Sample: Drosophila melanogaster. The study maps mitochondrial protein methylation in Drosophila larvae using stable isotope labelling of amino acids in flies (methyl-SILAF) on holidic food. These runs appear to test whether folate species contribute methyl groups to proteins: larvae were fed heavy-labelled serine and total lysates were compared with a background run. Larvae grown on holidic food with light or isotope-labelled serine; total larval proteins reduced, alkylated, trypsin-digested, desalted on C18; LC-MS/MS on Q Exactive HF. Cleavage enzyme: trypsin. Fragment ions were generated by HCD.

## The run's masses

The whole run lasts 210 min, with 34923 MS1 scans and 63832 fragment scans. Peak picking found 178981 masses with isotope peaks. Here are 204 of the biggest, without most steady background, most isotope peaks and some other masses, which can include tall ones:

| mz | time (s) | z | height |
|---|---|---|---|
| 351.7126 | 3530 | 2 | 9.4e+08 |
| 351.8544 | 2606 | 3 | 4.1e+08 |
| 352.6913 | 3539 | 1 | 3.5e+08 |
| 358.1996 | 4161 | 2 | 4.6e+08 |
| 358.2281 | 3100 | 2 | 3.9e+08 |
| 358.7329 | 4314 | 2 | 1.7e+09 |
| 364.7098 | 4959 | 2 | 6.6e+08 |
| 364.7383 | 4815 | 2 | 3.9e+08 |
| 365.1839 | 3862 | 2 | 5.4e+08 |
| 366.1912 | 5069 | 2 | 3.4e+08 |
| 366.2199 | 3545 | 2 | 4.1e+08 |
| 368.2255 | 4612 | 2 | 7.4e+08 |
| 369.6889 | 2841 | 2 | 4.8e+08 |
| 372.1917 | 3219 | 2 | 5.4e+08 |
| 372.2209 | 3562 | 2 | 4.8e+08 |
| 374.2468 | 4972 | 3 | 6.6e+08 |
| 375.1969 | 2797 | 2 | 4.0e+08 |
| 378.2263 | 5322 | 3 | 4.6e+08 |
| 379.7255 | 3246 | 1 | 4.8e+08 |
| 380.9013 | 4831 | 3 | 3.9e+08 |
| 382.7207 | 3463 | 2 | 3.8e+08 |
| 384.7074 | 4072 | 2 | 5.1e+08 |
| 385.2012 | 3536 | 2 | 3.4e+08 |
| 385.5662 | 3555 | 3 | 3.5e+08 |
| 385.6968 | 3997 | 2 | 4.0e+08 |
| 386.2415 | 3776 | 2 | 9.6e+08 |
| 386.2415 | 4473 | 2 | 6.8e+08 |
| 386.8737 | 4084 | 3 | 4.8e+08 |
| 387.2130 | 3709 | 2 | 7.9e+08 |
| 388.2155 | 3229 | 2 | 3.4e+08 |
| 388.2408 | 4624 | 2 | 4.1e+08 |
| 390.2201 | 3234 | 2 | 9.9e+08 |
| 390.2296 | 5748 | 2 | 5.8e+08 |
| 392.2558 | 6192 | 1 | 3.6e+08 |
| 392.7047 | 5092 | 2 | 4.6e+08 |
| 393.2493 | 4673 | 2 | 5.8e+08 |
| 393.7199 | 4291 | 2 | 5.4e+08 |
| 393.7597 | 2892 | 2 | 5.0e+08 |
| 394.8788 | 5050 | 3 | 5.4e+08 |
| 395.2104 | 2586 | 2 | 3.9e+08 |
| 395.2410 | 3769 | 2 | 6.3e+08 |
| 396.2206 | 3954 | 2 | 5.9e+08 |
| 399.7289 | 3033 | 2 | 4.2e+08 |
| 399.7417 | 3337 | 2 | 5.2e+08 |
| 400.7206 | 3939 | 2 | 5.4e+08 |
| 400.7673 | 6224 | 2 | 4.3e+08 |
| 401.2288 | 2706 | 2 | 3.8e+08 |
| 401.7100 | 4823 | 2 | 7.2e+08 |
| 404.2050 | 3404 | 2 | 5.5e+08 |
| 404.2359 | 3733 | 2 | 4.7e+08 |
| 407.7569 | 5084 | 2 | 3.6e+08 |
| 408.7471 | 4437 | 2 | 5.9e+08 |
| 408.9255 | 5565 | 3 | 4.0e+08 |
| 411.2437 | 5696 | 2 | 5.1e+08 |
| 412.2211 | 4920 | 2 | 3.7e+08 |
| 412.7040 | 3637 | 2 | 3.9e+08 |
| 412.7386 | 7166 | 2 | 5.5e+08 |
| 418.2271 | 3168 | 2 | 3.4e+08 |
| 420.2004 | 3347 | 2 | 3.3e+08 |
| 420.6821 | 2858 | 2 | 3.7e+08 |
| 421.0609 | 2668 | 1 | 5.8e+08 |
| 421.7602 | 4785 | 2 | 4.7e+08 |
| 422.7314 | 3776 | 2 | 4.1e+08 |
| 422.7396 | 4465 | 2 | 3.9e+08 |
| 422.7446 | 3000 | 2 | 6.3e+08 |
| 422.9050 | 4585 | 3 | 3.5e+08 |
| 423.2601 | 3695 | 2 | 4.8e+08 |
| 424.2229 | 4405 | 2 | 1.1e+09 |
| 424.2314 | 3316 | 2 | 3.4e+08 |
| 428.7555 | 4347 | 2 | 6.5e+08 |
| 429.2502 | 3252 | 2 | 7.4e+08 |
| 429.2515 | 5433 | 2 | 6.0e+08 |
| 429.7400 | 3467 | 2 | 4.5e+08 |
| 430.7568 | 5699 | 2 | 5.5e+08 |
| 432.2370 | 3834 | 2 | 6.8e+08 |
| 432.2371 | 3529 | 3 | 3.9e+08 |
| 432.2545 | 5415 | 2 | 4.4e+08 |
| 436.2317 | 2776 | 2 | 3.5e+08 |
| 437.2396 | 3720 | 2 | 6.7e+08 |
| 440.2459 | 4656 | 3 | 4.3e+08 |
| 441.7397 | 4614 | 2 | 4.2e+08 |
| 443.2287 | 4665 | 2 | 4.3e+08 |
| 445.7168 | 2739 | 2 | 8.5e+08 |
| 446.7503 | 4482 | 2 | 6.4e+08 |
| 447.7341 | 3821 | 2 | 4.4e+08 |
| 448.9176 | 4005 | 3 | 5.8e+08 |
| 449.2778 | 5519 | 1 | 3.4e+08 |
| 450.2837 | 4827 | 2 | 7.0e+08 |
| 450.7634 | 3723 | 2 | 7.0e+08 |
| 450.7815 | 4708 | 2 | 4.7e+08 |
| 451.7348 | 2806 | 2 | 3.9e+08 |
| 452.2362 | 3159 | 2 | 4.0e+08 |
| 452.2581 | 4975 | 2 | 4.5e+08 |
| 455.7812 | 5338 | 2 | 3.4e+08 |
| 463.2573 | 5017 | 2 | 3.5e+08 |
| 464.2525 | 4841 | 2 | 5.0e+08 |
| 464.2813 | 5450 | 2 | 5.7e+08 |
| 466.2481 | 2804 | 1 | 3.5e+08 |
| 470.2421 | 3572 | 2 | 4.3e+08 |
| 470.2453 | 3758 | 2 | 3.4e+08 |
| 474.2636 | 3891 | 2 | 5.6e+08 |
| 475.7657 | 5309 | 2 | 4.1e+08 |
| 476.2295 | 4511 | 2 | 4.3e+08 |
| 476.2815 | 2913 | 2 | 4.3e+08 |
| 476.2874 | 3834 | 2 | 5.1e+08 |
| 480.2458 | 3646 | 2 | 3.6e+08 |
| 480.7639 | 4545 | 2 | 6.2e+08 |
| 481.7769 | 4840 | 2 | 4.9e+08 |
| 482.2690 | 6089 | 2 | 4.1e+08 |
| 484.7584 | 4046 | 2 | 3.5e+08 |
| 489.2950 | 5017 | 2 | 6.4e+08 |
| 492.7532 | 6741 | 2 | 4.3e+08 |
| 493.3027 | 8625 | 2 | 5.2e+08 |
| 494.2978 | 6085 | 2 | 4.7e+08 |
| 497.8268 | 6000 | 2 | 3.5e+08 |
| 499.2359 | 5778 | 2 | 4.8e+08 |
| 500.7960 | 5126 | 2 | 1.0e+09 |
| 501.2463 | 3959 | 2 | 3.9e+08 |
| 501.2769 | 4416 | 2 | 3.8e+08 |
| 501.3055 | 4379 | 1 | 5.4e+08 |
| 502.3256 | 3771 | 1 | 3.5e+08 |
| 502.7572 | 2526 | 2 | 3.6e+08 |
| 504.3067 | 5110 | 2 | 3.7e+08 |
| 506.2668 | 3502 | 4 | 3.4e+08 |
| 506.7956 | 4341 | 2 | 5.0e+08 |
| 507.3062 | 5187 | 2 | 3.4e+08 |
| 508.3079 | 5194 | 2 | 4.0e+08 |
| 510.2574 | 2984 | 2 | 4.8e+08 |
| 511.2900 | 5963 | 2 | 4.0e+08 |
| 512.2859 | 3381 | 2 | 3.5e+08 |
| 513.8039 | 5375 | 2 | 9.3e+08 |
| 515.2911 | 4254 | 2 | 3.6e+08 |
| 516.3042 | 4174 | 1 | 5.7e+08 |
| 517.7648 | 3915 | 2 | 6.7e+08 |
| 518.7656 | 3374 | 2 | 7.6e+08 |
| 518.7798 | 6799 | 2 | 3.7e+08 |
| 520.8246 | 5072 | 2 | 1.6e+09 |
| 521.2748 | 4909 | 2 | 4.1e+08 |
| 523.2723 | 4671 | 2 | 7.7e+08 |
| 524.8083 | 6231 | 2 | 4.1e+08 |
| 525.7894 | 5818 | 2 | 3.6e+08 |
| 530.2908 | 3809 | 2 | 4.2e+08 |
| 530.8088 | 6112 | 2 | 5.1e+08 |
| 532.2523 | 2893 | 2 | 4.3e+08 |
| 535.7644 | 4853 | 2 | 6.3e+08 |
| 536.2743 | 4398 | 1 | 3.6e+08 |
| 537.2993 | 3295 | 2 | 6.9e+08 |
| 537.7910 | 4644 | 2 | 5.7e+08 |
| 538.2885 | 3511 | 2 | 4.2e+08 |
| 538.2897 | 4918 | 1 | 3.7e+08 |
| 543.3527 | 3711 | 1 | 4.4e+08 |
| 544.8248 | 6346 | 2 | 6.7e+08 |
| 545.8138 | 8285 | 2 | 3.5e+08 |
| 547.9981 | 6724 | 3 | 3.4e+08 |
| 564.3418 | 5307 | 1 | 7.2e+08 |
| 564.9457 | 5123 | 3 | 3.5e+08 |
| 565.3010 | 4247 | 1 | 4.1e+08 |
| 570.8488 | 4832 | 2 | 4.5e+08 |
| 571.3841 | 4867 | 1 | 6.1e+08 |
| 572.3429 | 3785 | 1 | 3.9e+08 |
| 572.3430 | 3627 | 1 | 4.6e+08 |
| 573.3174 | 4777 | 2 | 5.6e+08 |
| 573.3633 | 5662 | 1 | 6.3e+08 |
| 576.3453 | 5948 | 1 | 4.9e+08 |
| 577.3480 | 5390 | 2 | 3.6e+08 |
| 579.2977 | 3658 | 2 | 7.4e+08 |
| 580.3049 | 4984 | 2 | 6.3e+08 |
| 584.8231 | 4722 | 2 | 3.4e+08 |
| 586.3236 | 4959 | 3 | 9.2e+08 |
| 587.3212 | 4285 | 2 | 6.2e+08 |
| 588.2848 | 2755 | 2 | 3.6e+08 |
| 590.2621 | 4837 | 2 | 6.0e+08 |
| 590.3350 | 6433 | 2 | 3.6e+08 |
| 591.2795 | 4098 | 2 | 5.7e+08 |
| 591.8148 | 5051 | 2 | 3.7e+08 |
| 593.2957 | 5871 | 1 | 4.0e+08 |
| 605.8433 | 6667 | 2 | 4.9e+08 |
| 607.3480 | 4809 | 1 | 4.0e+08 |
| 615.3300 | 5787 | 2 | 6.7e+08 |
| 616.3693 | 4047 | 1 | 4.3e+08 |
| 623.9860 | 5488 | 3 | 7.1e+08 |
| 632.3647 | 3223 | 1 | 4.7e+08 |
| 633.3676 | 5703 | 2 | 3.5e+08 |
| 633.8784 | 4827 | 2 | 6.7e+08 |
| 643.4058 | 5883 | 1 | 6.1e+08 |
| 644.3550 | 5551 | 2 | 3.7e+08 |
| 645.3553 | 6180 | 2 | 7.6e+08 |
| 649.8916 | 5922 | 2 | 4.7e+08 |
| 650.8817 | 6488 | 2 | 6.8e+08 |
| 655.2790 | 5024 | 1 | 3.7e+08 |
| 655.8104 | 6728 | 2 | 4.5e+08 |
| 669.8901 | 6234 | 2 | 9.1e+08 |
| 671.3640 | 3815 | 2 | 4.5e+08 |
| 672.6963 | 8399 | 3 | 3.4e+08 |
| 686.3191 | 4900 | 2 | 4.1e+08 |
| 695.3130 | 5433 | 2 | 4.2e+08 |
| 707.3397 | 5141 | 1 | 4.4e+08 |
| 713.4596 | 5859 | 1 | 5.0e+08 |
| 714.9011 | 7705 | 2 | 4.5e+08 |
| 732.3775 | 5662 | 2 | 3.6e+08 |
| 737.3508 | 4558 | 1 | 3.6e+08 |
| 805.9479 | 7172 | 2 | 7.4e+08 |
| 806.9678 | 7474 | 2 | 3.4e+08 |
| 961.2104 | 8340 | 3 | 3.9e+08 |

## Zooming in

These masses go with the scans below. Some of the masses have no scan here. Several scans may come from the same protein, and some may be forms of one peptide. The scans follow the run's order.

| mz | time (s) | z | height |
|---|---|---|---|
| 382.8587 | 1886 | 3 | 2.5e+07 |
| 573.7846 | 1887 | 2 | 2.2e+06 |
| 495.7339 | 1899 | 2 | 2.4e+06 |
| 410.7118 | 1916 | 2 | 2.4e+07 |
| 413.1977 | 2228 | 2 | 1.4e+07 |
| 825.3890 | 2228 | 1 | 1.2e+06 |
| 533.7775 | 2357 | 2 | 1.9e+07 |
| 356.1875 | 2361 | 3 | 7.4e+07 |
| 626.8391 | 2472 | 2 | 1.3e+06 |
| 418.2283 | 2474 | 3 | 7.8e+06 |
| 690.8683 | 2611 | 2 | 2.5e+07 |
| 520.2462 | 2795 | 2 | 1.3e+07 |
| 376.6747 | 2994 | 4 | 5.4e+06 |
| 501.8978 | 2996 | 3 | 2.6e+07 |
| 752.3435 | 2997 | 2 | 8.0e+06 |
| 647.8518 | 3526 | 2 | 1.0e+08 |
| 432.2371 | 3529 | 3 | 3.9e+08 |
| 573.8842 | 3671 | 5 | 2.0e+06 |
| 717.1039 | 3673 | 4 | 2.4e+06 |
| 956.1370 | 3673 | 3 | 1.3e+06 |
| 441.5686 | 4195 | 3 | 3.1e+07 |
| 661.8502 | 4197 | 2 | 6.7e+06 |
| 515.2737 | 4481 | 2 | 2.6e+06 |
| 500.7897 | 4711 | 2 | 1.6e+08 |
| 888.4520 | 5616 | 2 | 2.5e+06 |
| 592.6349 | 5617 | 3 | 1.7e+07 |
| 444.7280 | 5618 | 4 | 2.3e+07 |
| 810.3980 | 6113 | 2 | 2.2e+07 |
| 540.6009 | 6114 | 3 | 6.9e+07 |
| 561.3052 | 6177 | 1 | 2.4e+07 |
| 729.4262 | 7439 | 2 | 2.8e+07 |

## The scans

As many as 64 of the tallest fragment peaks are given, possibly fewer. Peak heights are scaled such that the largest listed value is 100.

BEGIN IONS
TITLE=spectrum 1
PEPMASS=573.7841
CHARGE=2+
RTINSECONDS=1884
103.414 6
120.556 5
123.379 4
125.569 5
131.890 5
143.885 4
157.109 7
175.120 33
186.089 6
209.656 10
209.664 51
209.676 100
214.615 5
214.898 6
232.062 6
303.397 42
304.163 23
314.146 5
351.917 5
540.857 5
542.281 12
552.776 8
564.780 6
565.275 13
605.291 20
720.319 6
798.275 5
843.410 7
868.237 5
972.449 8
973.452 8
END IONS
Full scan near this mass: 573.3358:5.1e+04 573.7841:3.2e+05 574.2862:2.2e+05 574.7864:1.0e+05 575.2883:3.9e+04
Best hit: RRNDTAEER [0.95]
From: Cytochrome b-c1 complex subunit Rieske, mitochondrial (RFeSP, Q9VQ29)
Peaks accounted for:
175.120 y1+
304.163 y2+
605.291 y5+
720.319 y6+
542.281 b4+
843.410 b7+
972.449 b8+
157.109 y1-H2O+
564.780 prec-H2O++
565.275 prec-NH3++
973.452 b8+ isotope

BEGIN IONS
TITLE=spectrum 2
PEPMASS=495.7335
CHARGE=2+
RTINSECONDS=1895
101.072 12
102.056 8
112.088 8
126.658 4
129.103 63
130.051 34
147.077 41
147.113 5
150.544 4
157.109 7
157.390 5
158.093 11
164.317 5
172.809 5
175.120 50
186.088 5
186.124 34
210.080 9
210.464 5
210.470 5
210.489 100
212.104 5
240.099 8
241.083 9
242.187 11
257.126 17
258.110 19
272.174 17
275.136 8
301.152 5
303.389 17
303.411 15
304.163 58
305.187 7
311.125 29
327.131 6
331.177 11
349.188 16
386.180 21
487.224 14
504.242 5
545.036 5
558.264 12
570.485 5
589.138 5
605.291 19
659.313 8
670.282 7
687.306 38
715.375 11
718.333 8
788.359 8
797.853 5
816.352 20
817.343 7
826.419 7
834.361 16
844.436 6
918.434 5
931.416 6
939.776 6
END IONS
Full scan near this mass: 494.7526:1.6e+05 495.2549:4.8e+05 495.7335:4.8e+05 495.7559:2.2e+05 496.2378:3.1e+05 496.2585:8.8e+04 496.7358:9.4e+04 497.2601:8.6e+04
Relative to scan 1, this peptide measures about 156.10 Da lighter. Shared peaks include scan 1's y1+, y2+ and y5+. Moved by the same mass: that scan's b4+ to 386.180 (b3+ here), b7+ to 687.306 (b6+ here), b8+ to 816.352 (b7+ here).
Best hit: RNDTAEER [0.99]
From: Cytochrome b-c1 complex subunit Rieske, mitochondrial (RFeSP, Q9VQ29)
Peaks accounted for:
175.120 y1+
304.163 y2+
504.242 y4+
605.291 y5+
834.361 y7+
386.180 b3+
487.224 b4+
558.264 b5+
687.306 b6+
816.352 b7+
157.109 y1-H2O+
158.093 y1-NH3+
670.282 b6-NH3+
659.313 a6+
788.359 a7+
102.056 Imm-E
112.088 Imm-R-NH3

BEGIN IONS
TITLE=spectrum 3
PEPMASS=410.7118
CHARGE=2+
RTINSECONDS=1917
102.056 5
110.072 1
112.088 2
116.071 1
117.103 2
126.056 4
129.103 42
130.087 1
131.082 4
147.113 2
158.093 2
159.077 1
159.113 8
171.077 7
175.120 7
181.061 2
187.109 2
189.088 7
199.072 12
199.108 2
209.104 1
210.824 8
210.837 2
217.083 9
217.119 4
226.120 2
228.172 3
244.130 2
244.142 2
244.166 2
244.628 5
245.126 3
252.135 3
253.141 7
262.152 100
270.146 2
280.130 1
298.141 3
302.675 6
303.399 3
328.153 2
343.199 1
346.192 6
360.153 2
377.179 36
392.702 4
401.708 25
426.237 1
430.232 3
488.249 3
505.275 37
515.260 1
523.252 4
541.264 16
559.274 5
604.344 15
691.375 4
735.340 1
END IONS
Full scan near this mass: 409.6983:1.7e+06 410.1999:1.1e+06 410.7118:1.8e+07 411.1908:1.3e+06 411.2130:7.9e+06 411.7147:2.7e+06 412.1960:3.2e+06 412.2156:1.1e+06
Best hit: ESVKDSR [0.99]
From: Cytochrome b-c1 complex subunit Rieske, mitochondrial (RFeSP, Q9VQ29)
Peaks accounted for:
175.120 y1+
262.152 y2+
377.179 y3+
505.275 y4+
253.141 y4++
604.344 y5+
302.675 y5++
691.375 y6+
346.192 y6++
217.083 b2+
559.274 b5+
158.093 y1-NH3+
244.142 y2-H2O+
245.126 y2-NH3+
360.153 y3-NH3+
488.249 y4-NH3+
244.628 y4-NH3++
199.072 b2-H2O+
298.141 b3-H2O+
426.237 b4-H2O+
541.264 b5-H2O+
102.056 a1+
189.088 a2+
401.708 prec-H2O++
159.113 SV-CO internal
187.109 SV internal
228.172 VK internal
244.130 KD internal
343.199 VKD internal
430.232 SVKD internal
112.088 Imm-R-NH3

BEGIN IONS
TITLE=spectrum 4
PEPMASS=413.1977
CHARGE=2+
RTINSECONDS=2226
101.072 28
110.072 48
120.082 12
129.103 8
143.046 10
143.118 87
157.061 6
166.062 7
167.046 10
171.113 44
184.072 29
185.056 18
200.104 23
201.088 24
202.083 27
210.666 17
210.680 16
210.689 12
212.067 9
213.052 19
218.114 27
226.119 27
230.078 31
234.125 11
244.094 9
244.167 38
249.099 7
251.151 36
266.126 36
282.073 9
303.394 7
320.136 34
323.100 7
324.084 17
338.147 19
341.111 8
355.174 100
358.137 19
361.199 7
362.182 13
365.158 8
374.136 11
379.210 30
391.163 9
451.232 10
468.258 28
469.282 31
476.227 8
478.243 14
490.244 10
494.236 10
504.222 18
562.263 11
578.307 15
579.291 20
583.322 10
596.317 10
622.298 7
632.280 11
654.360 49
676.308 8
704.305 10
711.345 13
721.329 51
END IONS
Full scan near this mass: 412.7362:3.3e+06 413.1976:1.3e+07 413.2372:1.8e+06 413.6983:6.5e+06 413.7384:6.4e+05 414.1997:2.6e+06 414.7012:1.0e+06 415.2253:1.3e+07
Best hit: NDQIHQA [0.99]
From: ATP synthase F1 subunit epsilon (BcDNA:RE33866, Q0E8X8)
Peaks accounted for:
218.114 y2+
355.174 y3+
468.258 y4+
596.317 y5+
711.345 y6+
230.078 b2+
358.137 b3+
200.104 y2-H2O+
201.088 y2-NH3+
338.147 y3-NH3+
451.232 y4-NH3+
226.119 y4-NH3++
579.291 y5-NH3+
212.067 b2-H2O+
213.052 b2-NH3+
341.111 b3-NH3+
202.083 a2+
379.210 QIH internal
494.236 DQIH internal
101.072 Imm-Q
110.072 Imm-H

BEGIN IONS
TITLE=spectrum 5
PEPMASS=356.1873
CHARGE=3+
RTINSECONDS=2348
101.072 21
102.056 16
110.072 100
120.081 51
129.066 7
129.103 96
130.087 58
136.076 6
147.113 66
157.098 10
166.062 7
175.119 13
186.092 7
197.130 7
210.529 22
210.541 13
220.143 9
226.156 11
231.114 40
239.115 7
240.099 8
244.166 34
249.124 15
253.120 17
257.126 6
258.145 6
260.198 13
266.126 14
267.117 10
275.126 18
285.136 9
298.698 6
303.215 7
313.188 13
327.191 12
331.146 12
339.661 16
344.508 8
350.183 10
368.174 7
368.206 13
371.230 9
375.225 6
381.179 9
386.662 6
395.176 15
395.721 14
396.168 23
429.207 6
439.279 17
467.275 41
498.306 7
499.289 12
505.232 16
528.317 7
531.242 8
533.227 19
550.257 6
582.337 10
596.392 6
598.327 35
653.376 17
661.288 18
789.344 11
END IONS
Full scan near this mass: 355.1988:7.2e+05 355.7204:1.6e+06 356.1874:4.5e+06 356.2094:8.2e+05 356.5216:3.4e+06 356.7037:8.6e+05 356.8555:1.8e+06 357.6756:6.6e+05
Best hit: EFHHQQIK [0.99]
From: ATP synthase F1 subunit epsilon (BcDNA:RE33866, Q0E8X8)
Peaks accounted for:
147.113 y1+
260.198 y2+
653.376 y5+
327.191 y5++
395.721 y6++
129.103 y1-H2O+
130.087 y1-NH3+
371.230 y3-NH3+
498.306 y4-H2O+
499.289 y4-NH3+
396.168 b3-H2O+
533.227 b4-H2O+
267.117 b4-H2O++
661.288 b5-H2O+
331.146 b5-H2O++
789.344 b6-H2O+
395.176 b6-H2O++
102.056 a1+
249.124 a2+
350.183 prec-H2O+++
257.126 QQ internal
266.126 HQ internal
275.126 HH internal
285.136 FH internal
531.242 HHQQ internal
550.257 FHHQ internal
101.072 Imm-Q
110.072 Imm-H
120.081 Imm-F

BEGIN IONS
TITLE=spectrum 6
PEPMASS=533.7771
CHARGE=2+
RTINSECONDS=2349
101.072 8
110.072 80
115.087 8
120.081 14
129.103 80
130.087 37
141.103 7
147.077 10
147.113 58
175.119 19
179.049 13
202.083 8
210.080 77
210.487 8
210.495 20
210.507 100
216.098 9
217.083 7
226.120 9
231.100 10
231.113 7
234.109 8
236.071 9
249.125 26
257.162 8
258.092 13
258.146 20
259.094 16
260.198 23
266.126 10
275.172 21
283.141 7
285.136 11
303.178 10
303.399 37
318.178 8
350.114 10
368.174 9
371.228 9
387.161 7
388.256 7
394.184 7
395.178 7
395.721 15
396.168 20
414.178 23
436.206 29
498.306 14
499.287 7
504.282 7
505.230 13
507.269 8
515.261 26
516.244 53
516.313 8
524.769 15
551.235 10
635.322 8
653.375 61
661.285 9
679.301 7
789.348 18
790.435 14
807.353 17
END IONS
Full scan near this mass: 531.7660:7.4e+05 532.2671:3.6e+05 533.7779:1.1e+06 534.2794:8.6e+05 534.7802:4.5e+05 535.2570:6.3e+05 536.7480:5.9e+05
The same neutral mass as scan 5, in a different charge state and at about the same time. The peaks in common include scan 5's y1+, y2+, y5+ and y6++.
Best hit: EFHHQQIK [0.99]
From: ATP synthase F1 subunit epsilon (BcDNA:RE33866, Q0E8X8)
Peaks accounted for:
147.113 y1+
260.198 y2+
388.256 y3+
516.313 y4+
653.375 y5+
790.435 y6+
395.721 y6++
414.178 b3+
551.235 b4+
679.301 b5+
807.353 b6+
129.103 y1-H2O+
130.087 y1-NH3+
371.228 y3-NH3+
498.306 y4-H2O+
499.287 y4-NH3+
396.168 b3-H2O+
661.285 b5-H2O+
789.348 b6-H2O+
395.178 b6-H2O++
249.125 a2+
524.769 prec-H2O++
394.184 HQQ internal
507.269 HQQI internal
101.072 Imm-Q
110.072 Imm-H
120.081 Imm-F

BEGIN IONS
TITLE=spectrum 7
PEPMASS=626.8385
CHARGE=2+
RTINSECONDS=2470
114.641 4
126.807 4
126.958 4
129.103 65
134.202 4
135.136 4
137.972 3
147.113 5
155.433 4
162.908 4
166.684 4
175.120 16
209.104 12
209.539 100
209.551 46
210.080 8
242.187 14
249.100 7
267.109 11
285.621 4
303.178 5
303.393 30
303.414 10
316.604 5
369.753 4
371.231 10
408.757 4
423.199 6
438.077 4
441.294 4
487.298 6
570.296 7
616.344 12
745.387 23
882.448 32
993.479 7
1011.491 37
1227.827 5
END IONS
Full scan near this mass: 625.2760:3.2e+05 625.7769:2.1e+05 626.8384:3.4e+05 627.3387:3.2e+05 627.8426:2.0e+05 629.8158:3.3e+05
Best hit: IKEHEEAIQR [0.99]
From: ATP synthase F1 subunit epsilon (BcDNA:RE33866, Q0E8X8)
Peaks accounted for:
175.120 y1+
303.178 y2+
487.298 y4+
616.344 y5+
745.387 y6+
882.448 y7+
1011.491 y8+
570.296 y9++
242.187 b2+
371.231 b3+
993.479 y8-H2O+

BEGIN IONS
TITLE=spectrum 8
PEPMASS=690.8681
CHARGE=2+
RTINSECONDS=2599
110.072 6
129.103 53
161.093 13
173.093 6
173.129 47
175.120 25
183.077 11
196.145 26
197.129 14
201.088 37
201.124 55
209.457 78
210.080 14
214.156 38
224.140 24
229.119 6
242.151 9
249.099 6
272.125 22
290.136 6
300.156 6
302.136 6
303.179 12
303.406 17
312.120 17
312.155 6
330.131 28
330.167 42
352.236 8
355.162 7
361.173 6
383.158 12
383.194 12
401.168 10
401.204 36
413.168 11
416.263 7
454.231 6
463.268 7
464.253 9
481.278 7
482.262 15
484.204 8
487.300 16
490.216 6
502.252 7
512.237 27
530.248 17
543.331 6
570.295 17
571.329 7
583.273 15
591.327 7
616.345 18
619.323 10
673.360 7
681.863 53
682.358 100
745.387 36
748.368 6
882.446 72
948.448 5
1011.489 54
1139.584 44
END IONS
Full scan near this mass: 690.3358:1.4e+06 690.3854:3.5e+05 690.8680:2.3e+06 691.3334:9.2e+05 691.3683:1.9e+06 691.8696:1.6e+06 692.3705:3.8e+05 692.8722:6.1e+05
Relative to scan 7, this peptide measures about 128.06 Da heavier. Shared peaks include that scan's y1+, y2+, y4+, y5+, y6+, y7+, y8+ and y9++.
Best hit: QIKEHEEAIQR [0.99]
From: ATP synthase F1 subunit epsilon (BcDNA:RE33866, Q0E8X8)
Peaks accounted for:
175.120 y1+
303.179 y2+
416.263 y3+
487.300 y4+
616.345 y5+
745.387 y6+
882.446 y7+
1011.489 y8+
1139.584 y9+
570.295 y9++
242.151 b2+
224.140 b2-H2O+
352.236 b3-H2O+
481.278 b4-H2O+
482.262 b4-NH3+
619.323 b5-NH3+
748.368 b6-NH3+
948.448 b8-NH3+
214.156 a2+
681.863 prec-H2O++
682.358 prec-NH3++
173.093 EA-CO internal
183.077 EA-H2O internal
201.088 EA internal
312.120 EEA-H2O internal
330.131 EEA internal
110.072 Imm-H

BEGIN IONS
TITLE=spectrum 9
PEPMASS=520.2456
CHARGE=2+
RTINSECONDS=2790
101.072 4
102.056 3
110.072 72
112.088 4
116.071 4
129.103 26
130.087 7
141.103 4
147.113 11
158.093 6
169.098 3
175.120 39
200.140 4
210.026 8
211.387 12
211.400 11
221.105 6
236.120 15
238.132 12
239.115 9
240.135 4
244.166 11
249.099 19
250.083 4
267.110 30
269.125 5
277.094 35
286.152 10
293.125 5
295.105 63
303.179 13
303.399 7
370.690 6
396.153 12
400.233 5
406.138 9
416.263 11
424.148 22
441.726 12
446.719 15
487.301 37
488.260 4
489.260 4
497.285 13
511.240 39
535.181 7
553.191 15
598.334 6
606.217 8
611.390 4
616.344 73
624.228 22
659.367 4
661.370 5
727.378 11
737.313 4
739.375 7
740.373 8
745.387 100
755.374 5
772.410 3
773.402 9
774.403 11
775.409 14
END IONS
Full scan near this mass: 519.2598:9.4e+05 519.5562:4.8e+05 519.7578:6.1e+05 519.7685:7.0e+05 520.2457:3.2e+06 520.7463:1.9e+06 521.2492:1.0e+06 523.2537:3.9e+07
Against scan 7, this peptide measures about 213.19 Da lighter. Recurring here: that scan's y1+, y2+, y4+, y5+ and y6+.
Best hit: (fo)-EHEEAIQR [0.90]
From: ATP synthase F1 subunit epsilon (BcDNA:RE33866, Q0E8X8)
Peaks accounted for:
175.120 y1+
303.179 y2+
416.263 y3+
487.301 y4+
616.344 y5+
745.387 y6+
441.726 y7++
295.105 b2+
424.148 b3+
553.191 b4+
624.228 b5+
737.313 b6+
158.093 y1-NH3+
286.152 y2-NH3+
598.334 y5-H2O+
727.378 y6-H2O+
406.138 b3-H2O+
535.181 b4-H2O+
606.217 b5-H2O+
267.110 a2+
396.153 a3+
511.240 prec-H2O++
101.072 Imm-Q
102.056 Imm-E
110.072 Imm-H
112.088 Imm-R-NH3

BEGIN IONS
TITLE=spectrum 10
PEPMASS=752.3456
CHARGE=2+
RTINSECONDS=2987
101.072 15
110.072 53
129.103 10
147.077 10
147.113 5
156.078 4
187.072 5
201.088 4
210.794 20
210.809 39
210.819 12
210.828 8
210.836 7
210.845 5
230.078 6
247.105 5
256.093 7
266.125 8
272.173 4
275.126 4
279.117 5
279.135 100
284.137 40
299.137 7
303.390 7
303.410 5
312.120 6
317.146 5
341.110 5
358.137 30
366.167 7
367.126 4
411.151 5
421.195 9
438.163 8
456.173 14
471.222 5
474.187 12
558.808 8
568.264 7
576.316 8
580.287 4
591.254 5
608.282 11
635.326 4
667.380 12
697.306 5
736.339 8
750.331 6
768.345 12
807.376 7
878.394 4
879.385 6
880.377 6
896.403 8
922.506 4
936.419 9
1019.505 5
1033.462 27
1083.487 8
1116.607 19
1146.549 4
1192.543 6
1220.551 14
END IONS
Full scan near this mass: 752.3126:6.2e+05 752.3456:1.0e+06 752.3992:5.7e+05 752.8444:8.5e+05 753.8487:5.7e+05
Compared with scan 4, this peptide measures about 678.30 Da heavier. Recurring here: that scan's b2+ and b3+. Shifted by that mass: that scan's y2+ to 896.403 (y7+ here), y3+ to 1033.462 (y8+ here), y4+ to 1146.549 (y9+ here).
Best hit: NDQIHQAEFHHQ [0.99]
From: ATP synthase F1 subunit epsilon (BcDNA:RE33866, Q0E8X8)
Peaks accounted for:
147.077 y1+
284.137 y2+
421.195 y3+
568.264 y4+
697.306 y5+
768.345 y6+
896.403 y7+
1033.462 y8+
1146.549 y9+
230.078 b2+
358.137 b3+
471.222 b4+
608.282 b5+
736.339 b6+
807.376 b7+
936.419 b8+
1083.487 b9+
1220.551 b10+
266.125 y2-H2O+
750.331 y6-H2O+
878.394 y7-H2O+
341.110 b3-NH3+
591.254 b5-NH3+
580.287 a5+
201.088 AE internal
275.126 HH internal
101.072 Imm-Q
110.072 Imm-H

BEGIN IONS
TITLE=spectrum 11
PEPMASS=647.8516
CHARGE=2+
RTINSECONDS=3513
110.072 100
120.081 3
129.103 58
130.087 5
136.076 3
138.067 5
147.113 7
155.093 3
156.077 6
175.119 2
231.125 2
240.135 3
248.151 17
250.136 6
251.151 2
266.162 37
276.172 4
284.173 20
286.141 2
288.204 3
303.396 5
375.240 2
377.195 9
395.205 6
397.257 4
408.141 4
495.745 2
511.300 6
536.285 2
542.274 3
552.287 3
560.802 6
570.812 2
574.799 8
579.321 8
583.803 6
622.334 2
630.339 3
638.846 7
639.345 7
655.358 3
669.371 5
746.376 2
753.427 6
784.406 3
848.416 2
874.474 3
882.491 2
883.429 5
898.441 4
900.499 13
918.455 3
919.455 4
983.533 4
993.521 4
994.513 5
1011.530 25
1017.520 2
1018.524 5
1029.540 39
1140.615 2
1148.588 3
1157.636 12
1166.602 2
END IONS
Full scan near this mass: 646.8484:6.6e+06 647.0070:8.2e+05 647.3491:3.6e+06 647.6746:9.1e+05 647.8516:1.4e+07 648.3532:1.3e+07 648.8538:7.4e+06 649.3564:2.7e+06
Best hit: HKEFLENLHK [0.99]
From: ATP synthase F1 subunit epsilon (BcDNA:RE33866, Q0E8X8)
Peaks accounted for:
147.113 y1+
284.173 y2+
397.257 y3+
511.300 y4+
753.427 y6+
900.499 y7+
1029.540 y8+
1157.636 y9+
579.321 y9++
266.162 b2+
395.205 b3+
542.274 b4+
655.358 b5+
784.406 b6+
898.441 b7+
1011.530 b8+
1148.588 b9+
574.799 b9++
129.103 y1-H2O+
130.087 y1-NH3+
622.334 y5-H2O+
882.491 y7-H2O+
1140.615 y9-NH3+
570.812 y9-NH3++
248.151 b2-H2O+
377.195 b3-H2O+
993.521 b8-H2O+
983.533 a8+
638.846 prec-H2O++
251.151 LH internal
110.072 Imm-H
120.081 Imm-F
639.345 prec-H2O++ isotope

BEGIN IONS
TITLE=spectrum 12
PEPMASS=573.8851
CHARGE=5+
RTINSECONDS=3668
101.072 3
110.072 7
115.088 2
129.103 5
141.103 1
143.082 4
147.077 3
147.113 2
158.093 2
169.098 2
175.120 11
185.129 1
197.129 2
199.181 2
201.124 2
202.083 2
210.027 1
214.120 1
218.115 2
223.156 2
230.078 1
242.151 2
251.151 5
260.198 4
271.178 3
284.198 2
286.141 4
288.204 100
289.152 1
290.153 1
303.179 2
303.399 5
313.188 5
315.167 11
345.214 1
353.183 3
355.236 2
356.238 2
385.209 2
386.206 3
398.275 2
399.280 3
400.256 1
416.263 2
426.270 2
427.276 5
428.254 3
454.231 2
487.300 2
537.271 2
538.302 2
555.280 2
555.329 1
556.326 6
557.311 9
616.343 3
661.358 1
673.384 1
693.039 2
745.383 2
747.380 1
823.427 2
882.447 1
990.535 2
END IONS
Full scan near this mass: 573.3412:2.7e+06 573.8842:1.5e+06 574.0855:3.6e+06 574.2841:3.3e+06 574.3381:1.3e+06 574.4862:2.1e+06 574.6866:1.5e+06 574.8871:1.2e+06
Compared with scan 8, this peptide measures about 1484.67 Da heavier. Recurring here: scan 8's y1+, y2+, y3+, y4+, y5+, y6+ and y7+.
Best hit: NDQIHQAEFHHQQIKEHEEAIQR [0.90]
From: ATP synthase F1 subunit epsilon (BcDNA:RE33866, Q0E8X8)
Peaks accounted for:
175.120 y1+
303.179 y2+
416.263 y3+
487.300 y4+
616.343 y5+
745.383 y6+
882.447 y7+
823.427 y13++
230.078 b2+
158.093 y1-NH3+
202.083 a2+
101.072 Imm-Q
110.072 Imm-H

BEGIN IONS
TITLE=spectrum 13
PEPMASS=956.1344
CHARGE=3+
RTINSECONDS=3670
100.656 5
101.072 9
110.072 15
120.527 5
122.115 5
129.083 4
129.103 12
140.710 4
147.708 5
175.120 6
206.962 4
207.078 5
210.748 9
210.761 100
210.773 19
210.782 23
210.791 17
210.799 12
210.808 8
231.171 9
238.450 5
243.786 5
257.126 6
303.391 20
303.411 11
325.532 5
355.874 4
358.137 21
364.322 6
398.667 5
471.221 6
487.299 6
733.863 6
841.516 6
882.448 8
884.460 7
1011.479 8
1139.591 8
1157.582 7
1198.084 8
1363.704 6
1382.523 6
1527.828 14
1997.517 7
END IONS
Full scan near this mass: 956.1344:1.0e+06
Best hit: NDQIHQAEFHHQQIKEHEEAIQR selected as M+1 [0.90]
From: ATP synthase F1 subunit epsilon (BcDNA:RE33866, Q0E8X8)
Peaks accounted for:
175.120 y1+
487.299 y4+
882.448 y7+
1011.479 y8+
1139.591 y9+
1198.084 y19++
358.137 b3+
471.221 b4+
1363.704 y11-NH3+
101.072 Imm-Q
110.072 Imm-H

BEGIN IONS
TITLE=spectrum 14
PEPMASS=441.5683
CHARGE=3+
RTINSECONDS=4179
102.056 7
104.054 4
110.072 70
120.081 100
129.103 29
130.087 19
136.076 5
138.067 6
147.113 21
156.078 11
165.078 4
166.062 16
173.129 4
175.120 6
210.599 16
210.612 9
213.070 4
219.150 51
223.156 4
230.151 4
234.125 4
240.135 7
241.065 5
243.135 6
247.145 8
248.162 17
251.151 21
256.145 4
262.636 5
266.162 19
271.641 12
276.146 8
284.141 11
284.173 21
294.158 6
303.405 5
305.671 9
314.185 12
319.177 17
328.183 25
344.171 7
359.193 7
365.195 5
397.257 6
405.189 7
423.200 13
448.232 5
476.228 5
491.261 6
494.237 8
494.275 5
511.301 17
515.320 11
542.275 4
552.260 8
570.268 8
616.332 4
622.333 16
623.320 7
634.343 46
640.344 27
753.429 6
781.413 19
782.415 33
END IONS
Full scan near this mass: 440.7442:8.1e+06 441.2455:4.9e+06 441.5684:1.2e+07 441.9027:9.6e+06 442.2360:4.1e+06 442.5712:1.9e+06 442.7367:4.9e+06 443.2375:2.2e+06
Compared with scan 11, this peptide measures about 27.99 Da heavier. The peaks in common include scan 11's y1+, y2+, y3+, y4+ and y6+. Moved by the same mass: that scan's b2+ to 294.158, b3+ to 423.200, b4+ to 570.268.
Best hit: (fo)-HKEFLENLHK [0.85]
From: ATP synthase F1 subunit epsilon (BcDNA:RE33866, Q0E8X8)
Peaks accounted for:
147.113 y1+
284.173 y2+
397.257 y3+
511.301 y4+
640.344 y5+
753.429 y6+
166.062 b1+
294.158 b2+
423.200 b3+
570.268 b4+
129.103 y1-H2O+
130.087 y1-NH3+
494.275 y4-NH3+
622.333 y5-H2O+
623.320 y5-NH3+
276.146 b2-H2O+
405.189 b3-H2O+
552.260 b4-H2O+
138.067 a1+
266.162 a2+
542.275 a4+
223.156 LH-CO internal
243.135 LE internal
251.151 LH internal
365.195 NLH internal
494.237 ENLH internal
102.056 Imm-E
110.072 Imm-H
120.081 Imm-F

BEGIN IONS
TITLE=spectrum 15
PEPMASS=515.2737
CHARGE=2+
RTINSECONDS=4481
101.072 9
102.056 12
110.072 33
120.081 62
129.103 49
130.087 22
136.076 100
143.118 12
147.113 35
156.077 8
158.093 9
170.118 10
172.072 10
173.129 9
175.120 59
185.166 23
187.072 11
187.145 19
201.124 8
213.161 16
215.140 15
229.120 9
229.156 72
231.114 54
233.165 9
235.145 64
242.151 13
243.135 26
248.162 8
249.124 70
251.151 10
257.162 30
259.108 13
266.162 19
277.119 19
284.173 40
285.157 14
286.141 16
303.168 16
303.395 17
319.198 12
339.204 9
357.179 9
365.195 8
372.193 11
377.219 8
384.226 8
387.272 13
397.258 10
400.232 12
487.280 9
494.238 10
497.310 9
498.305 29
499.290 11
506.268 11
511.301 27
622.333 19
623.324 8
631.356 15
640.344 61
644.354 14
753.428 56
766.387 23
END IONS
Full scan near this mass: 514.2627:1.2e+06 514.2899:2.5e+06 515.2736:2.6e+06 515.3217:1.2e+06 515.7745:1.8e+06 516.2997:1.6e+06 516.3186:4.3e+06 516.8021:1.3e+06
Compared with scan 11, the neutral mass is about 265.16 Da lighter. Shared peaks include that scan's y1+, y2+, y3+, y4+ and y6+. Moved by the same mass: that scan's b4+ to 277.119 (b2+ here).
Best hit: EFLENLHK [0.99]
From: ATP synthase F1 subunit epsilon (BcDNA:RE33866, Q0E8X8)
Peaks accounted for:
147.113 y1+
284.173 y2+
397.258 y3+
511.301 y4+
640.344 y5+
753.428 y6+
377.219 y6++
277.119 b2+
129.103 y1-H2O+
130.087 y1-NH3+
266.162 y2-H2O+
622.333 y5-H2O+
259.108 b2-H2O+
372.193 b3-H2O+
102.056 a1+
249.124 a2+
506.268 prec-H2O++
357.179 LEN internal
365.195 NLH internal
494.238 ENLH internal
110.072 Imm-H
120.081 Imm-F

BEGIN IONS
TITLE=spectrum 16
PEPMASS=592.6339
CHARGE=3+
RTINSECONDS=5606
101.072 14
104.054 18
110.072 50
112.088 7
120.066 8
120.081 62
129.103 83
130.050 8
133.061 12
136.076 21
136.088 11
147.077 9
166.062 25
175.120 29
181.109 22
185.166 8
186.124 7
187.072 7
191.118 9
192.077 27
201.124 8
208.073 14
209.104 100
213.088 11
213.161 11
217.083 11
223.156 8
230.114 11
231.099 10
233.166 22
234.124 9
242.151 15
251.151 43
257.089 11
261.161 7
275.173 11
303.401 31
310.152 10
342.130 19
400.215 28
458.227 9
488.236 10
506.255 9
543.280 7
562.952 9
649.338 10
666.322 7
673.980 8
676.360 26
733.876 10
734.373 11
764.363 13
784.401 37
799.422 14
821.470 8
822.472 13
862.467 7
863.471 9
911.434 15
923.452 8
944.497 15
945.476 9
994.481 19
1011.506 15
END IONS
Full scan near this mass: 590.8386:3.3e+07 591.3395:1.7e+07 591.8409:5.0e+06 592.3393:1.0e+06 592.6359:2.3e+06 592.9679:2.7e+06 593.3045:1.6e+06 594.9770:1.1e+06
Best hit: AHTDLQVPDFSAYRR [0.99]
From: Cytochrome b-c1 complex subunit Rieske, mitochondrial (RFeSP, Q9VQ29)
Peaks accounted for:
175.120 y1+
799.422 y6+
400.215 y6++
1011.506 y8+
506.255 y8++
676.360 y11++
733.876 y12++
784.401 y13++
209.104 b2+
310.152 b3+
666.322 b6+
994.481 y8-NH3+
181.109 a2+
213.088 PD internal
217.083 TD internal
242.151 LQ internal
458.227 TDLQ internal
101.072 Imm-Q
110.072 Imm-H
112.088 Imm-R-NH3
120.081 Imm-F
136.076 Imm-Y
734.373 y12++ isotope

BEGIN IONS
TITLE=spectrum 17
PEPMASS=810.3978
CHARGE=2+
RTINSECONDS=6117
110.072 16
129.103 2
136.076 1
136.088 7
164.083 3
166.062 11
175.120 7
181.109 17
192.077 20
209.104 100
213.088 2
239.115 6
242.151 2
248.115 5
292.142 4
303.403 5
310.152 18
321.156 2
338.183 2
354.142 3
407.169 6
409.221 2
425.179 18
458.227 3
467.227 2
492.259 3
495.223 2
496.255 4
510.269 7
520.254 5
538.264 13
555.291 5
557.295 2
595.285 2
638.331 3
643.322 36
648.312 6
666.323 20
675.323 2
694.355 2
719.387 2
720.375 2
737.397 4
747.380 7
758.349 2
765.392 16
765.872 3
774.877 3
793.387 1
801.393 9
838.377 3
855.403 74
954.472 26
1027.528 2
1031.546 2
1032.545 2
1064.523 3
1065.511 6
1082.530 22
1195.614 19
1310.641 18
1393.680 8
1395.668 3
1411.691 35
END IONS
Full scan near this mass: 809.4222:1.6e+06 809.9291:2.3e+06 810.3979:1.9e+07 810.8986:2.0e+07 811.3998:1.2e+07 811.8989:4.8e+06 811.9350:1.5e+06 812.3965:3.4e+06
Against scan 16, this peptide measures about 156.10 Da lighter. Shared peaks include that scan's b2+, b3+, b6+ and y1+. Moved by the same mass: scan 16's y6+ to 643.322 (y5+ here), y8+ to 855.403 (y7+ here).
Best hit: AHTDLQVPDFSAYR [0.99]
From: Cytochrome b-c1 complex subunit Rieske, mitochondrial (RFeSP, Q9VQ29)
Peaks accounted for:
175.120 y1+
338.183 y2+
409.221 y3+
496.255 y4+
643.322 y5+
758.349 y6+
855.403 y7+
954.472 y8+
1082.530 y9+
1195.614 y10+
1310.641 y11+
1411.691 y12+
774.877 y13++
209.104 b2+
310.152 b3+
425.179 b4+
538.264 b5+
666.323 b6+
765.392 b7+
321.156 y2-NH3+
838.377 y7-NH3+
1064.523 y9-H2O+
1065.511 y9-NH3+
1393.680 y12-H2O+
765.872 y13-H2O++
292.142 b3-H2O+
407.169 b4-H2O+
520.254 b5-H2O+
648.312 b6-H2O+
747.380 b7-H2O+
181.109 a2+
510.269 a5+
638.331 a6+
737.397 a7+
801.393 prec-H2O++
213.088 PD internal
239.115 HT internal
242.151 LQ internal
354.142 HTD internal
458.227 TDLQ internal
467.227 HTDL internal
110.072 Imm-H
136.076 Imm-Y

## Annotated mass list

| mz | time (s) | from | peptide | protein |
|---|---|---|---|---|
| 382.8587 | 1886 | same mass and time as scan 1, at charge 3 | RRNDTAEER | RFeSP |
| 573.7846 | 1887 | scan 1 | RRNDTAEER | RFeSP |
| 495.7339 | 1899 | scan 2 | RNDTAEER | RFeSP |
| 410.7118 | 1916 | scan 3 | ESVKDSR | RFeSP |
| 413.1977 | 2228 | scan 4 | NDQIHQA | ATP synthase F1 subunit epsilon (Q0E8X8) |
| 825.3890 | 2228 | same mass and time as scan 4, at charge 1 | NDQIHQA | ATP synthase F1 subunit epsilon (Q0E8X8) |
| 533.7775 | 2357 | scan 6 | EFHHQQIK | ATP synthase F1 subunit epsilon (Q0E8X8) |
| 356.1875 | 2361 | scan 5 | EFHHQQIK | ATP synthase F1 subunit epsilon (Q0E8X8) |
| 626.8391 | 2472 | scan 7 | IKEHEEAIQR | ATP synthase F1 subunit epsilon (Q0E8X8) |
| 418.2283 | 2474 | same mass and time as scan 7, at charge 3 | IKEHEEAIQR | ATP synthase F1 subunit epsilon (Q0E8X8) |
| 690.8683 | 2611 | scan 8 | QIKEHEEAIQR | ATP synthase F1 subunit epsilon (Q0E8X8) |
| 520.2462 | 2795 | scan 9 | (fo)-EHEEAIQR | ATP synthase F1 subunit epsilon (Q0E8X8) |
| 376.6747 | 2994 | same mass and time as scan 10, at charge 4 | NDQIHQAEFHHQ | ATP synthase F1 subunit epsilon (Q0E8X8) |
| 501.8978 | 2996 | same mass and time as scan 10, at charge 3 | NDQIHQAEFHHQ | ATP synthase F1 subunit epsilon (Q0E8X8) |
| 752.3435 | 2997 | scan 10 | NDQIHQAEFHHQ | ATP synthase F1 subunit epsilon (Q0E8X8) |
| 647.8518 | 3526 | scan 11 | HKEFLENLHK | ATP synthase F1 subunit epsilon (Q0E8X8) |
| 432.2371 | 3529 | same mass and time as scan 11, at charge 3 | HKEFLENLHK | ATP synthase F1 subunit epsilon (Q0E8X8) |
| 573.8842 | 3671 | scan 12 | NDQIHQAEFHHQQIKEHEEAIQR | ATP synthase F1 subunit epsilon (Q0E8X8) |
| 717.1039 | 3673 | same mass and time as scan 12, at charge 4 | NDQIHQAEFHHQQIKEHEEAIQR | ATP synthase F1 subunit epsilon (Q0E8X8) |
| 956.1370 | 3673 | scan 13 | NDQIHQAEFHHQQIKEHEEAIQR selected as M+1 | ATP synthase F1 subunit epsilon (Q0E8X8) |
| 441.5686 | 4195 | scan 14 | (fo)-HKEFLENLHK | ATP synthase F1 subunit epsilon (Q0E8X8) |
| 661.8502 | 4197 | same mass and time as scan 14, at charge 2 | (fo)-HKEFLENLHK | ATP synthase F1 subunit epsilon (Q0E8X8) |
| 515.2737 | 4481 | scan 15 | EFLENLHK | ATP synthase F1 subunit epsilon (Q0E8X8) |
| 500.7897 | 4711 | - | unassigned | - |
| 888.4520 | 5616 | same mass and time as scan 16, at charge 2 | AHTDLQVPDFSAYRR | RFeSP |
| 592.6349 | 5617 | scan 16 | AHTDLQVPDFSAYRR | RFeSP |
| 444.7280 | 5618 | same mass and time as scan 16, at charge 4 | AHTDLQVPDFSAYRR | RFeSP |
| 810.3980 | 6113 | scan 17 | AHTDLQVPDFSAYR | RFeSP |
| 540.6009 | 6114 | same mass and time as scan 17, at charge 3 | AHTDLQVPDFSAYR | RFeSP |
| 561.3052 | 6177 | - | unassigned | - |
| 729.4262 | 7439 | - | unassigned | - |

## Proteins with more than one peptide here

- Scans 1, 2, 3, 16 and 17: 5 peptides of Cytochrome b-c1 complex subunit Rieske, mitochondrial (RFeSP, Q9VQ29). These scans cover residues 36-66 of its 230 residues.
- Scans 4, 5, 6, 7, 8, 9, 10, 11, 12, 13, 14 and 15: 9 peptides of ATP synthase F1 subunit epsilon (BcDNA:RE33866, Q0E8X8). These scans cover residues 75-107 of its 107 residues.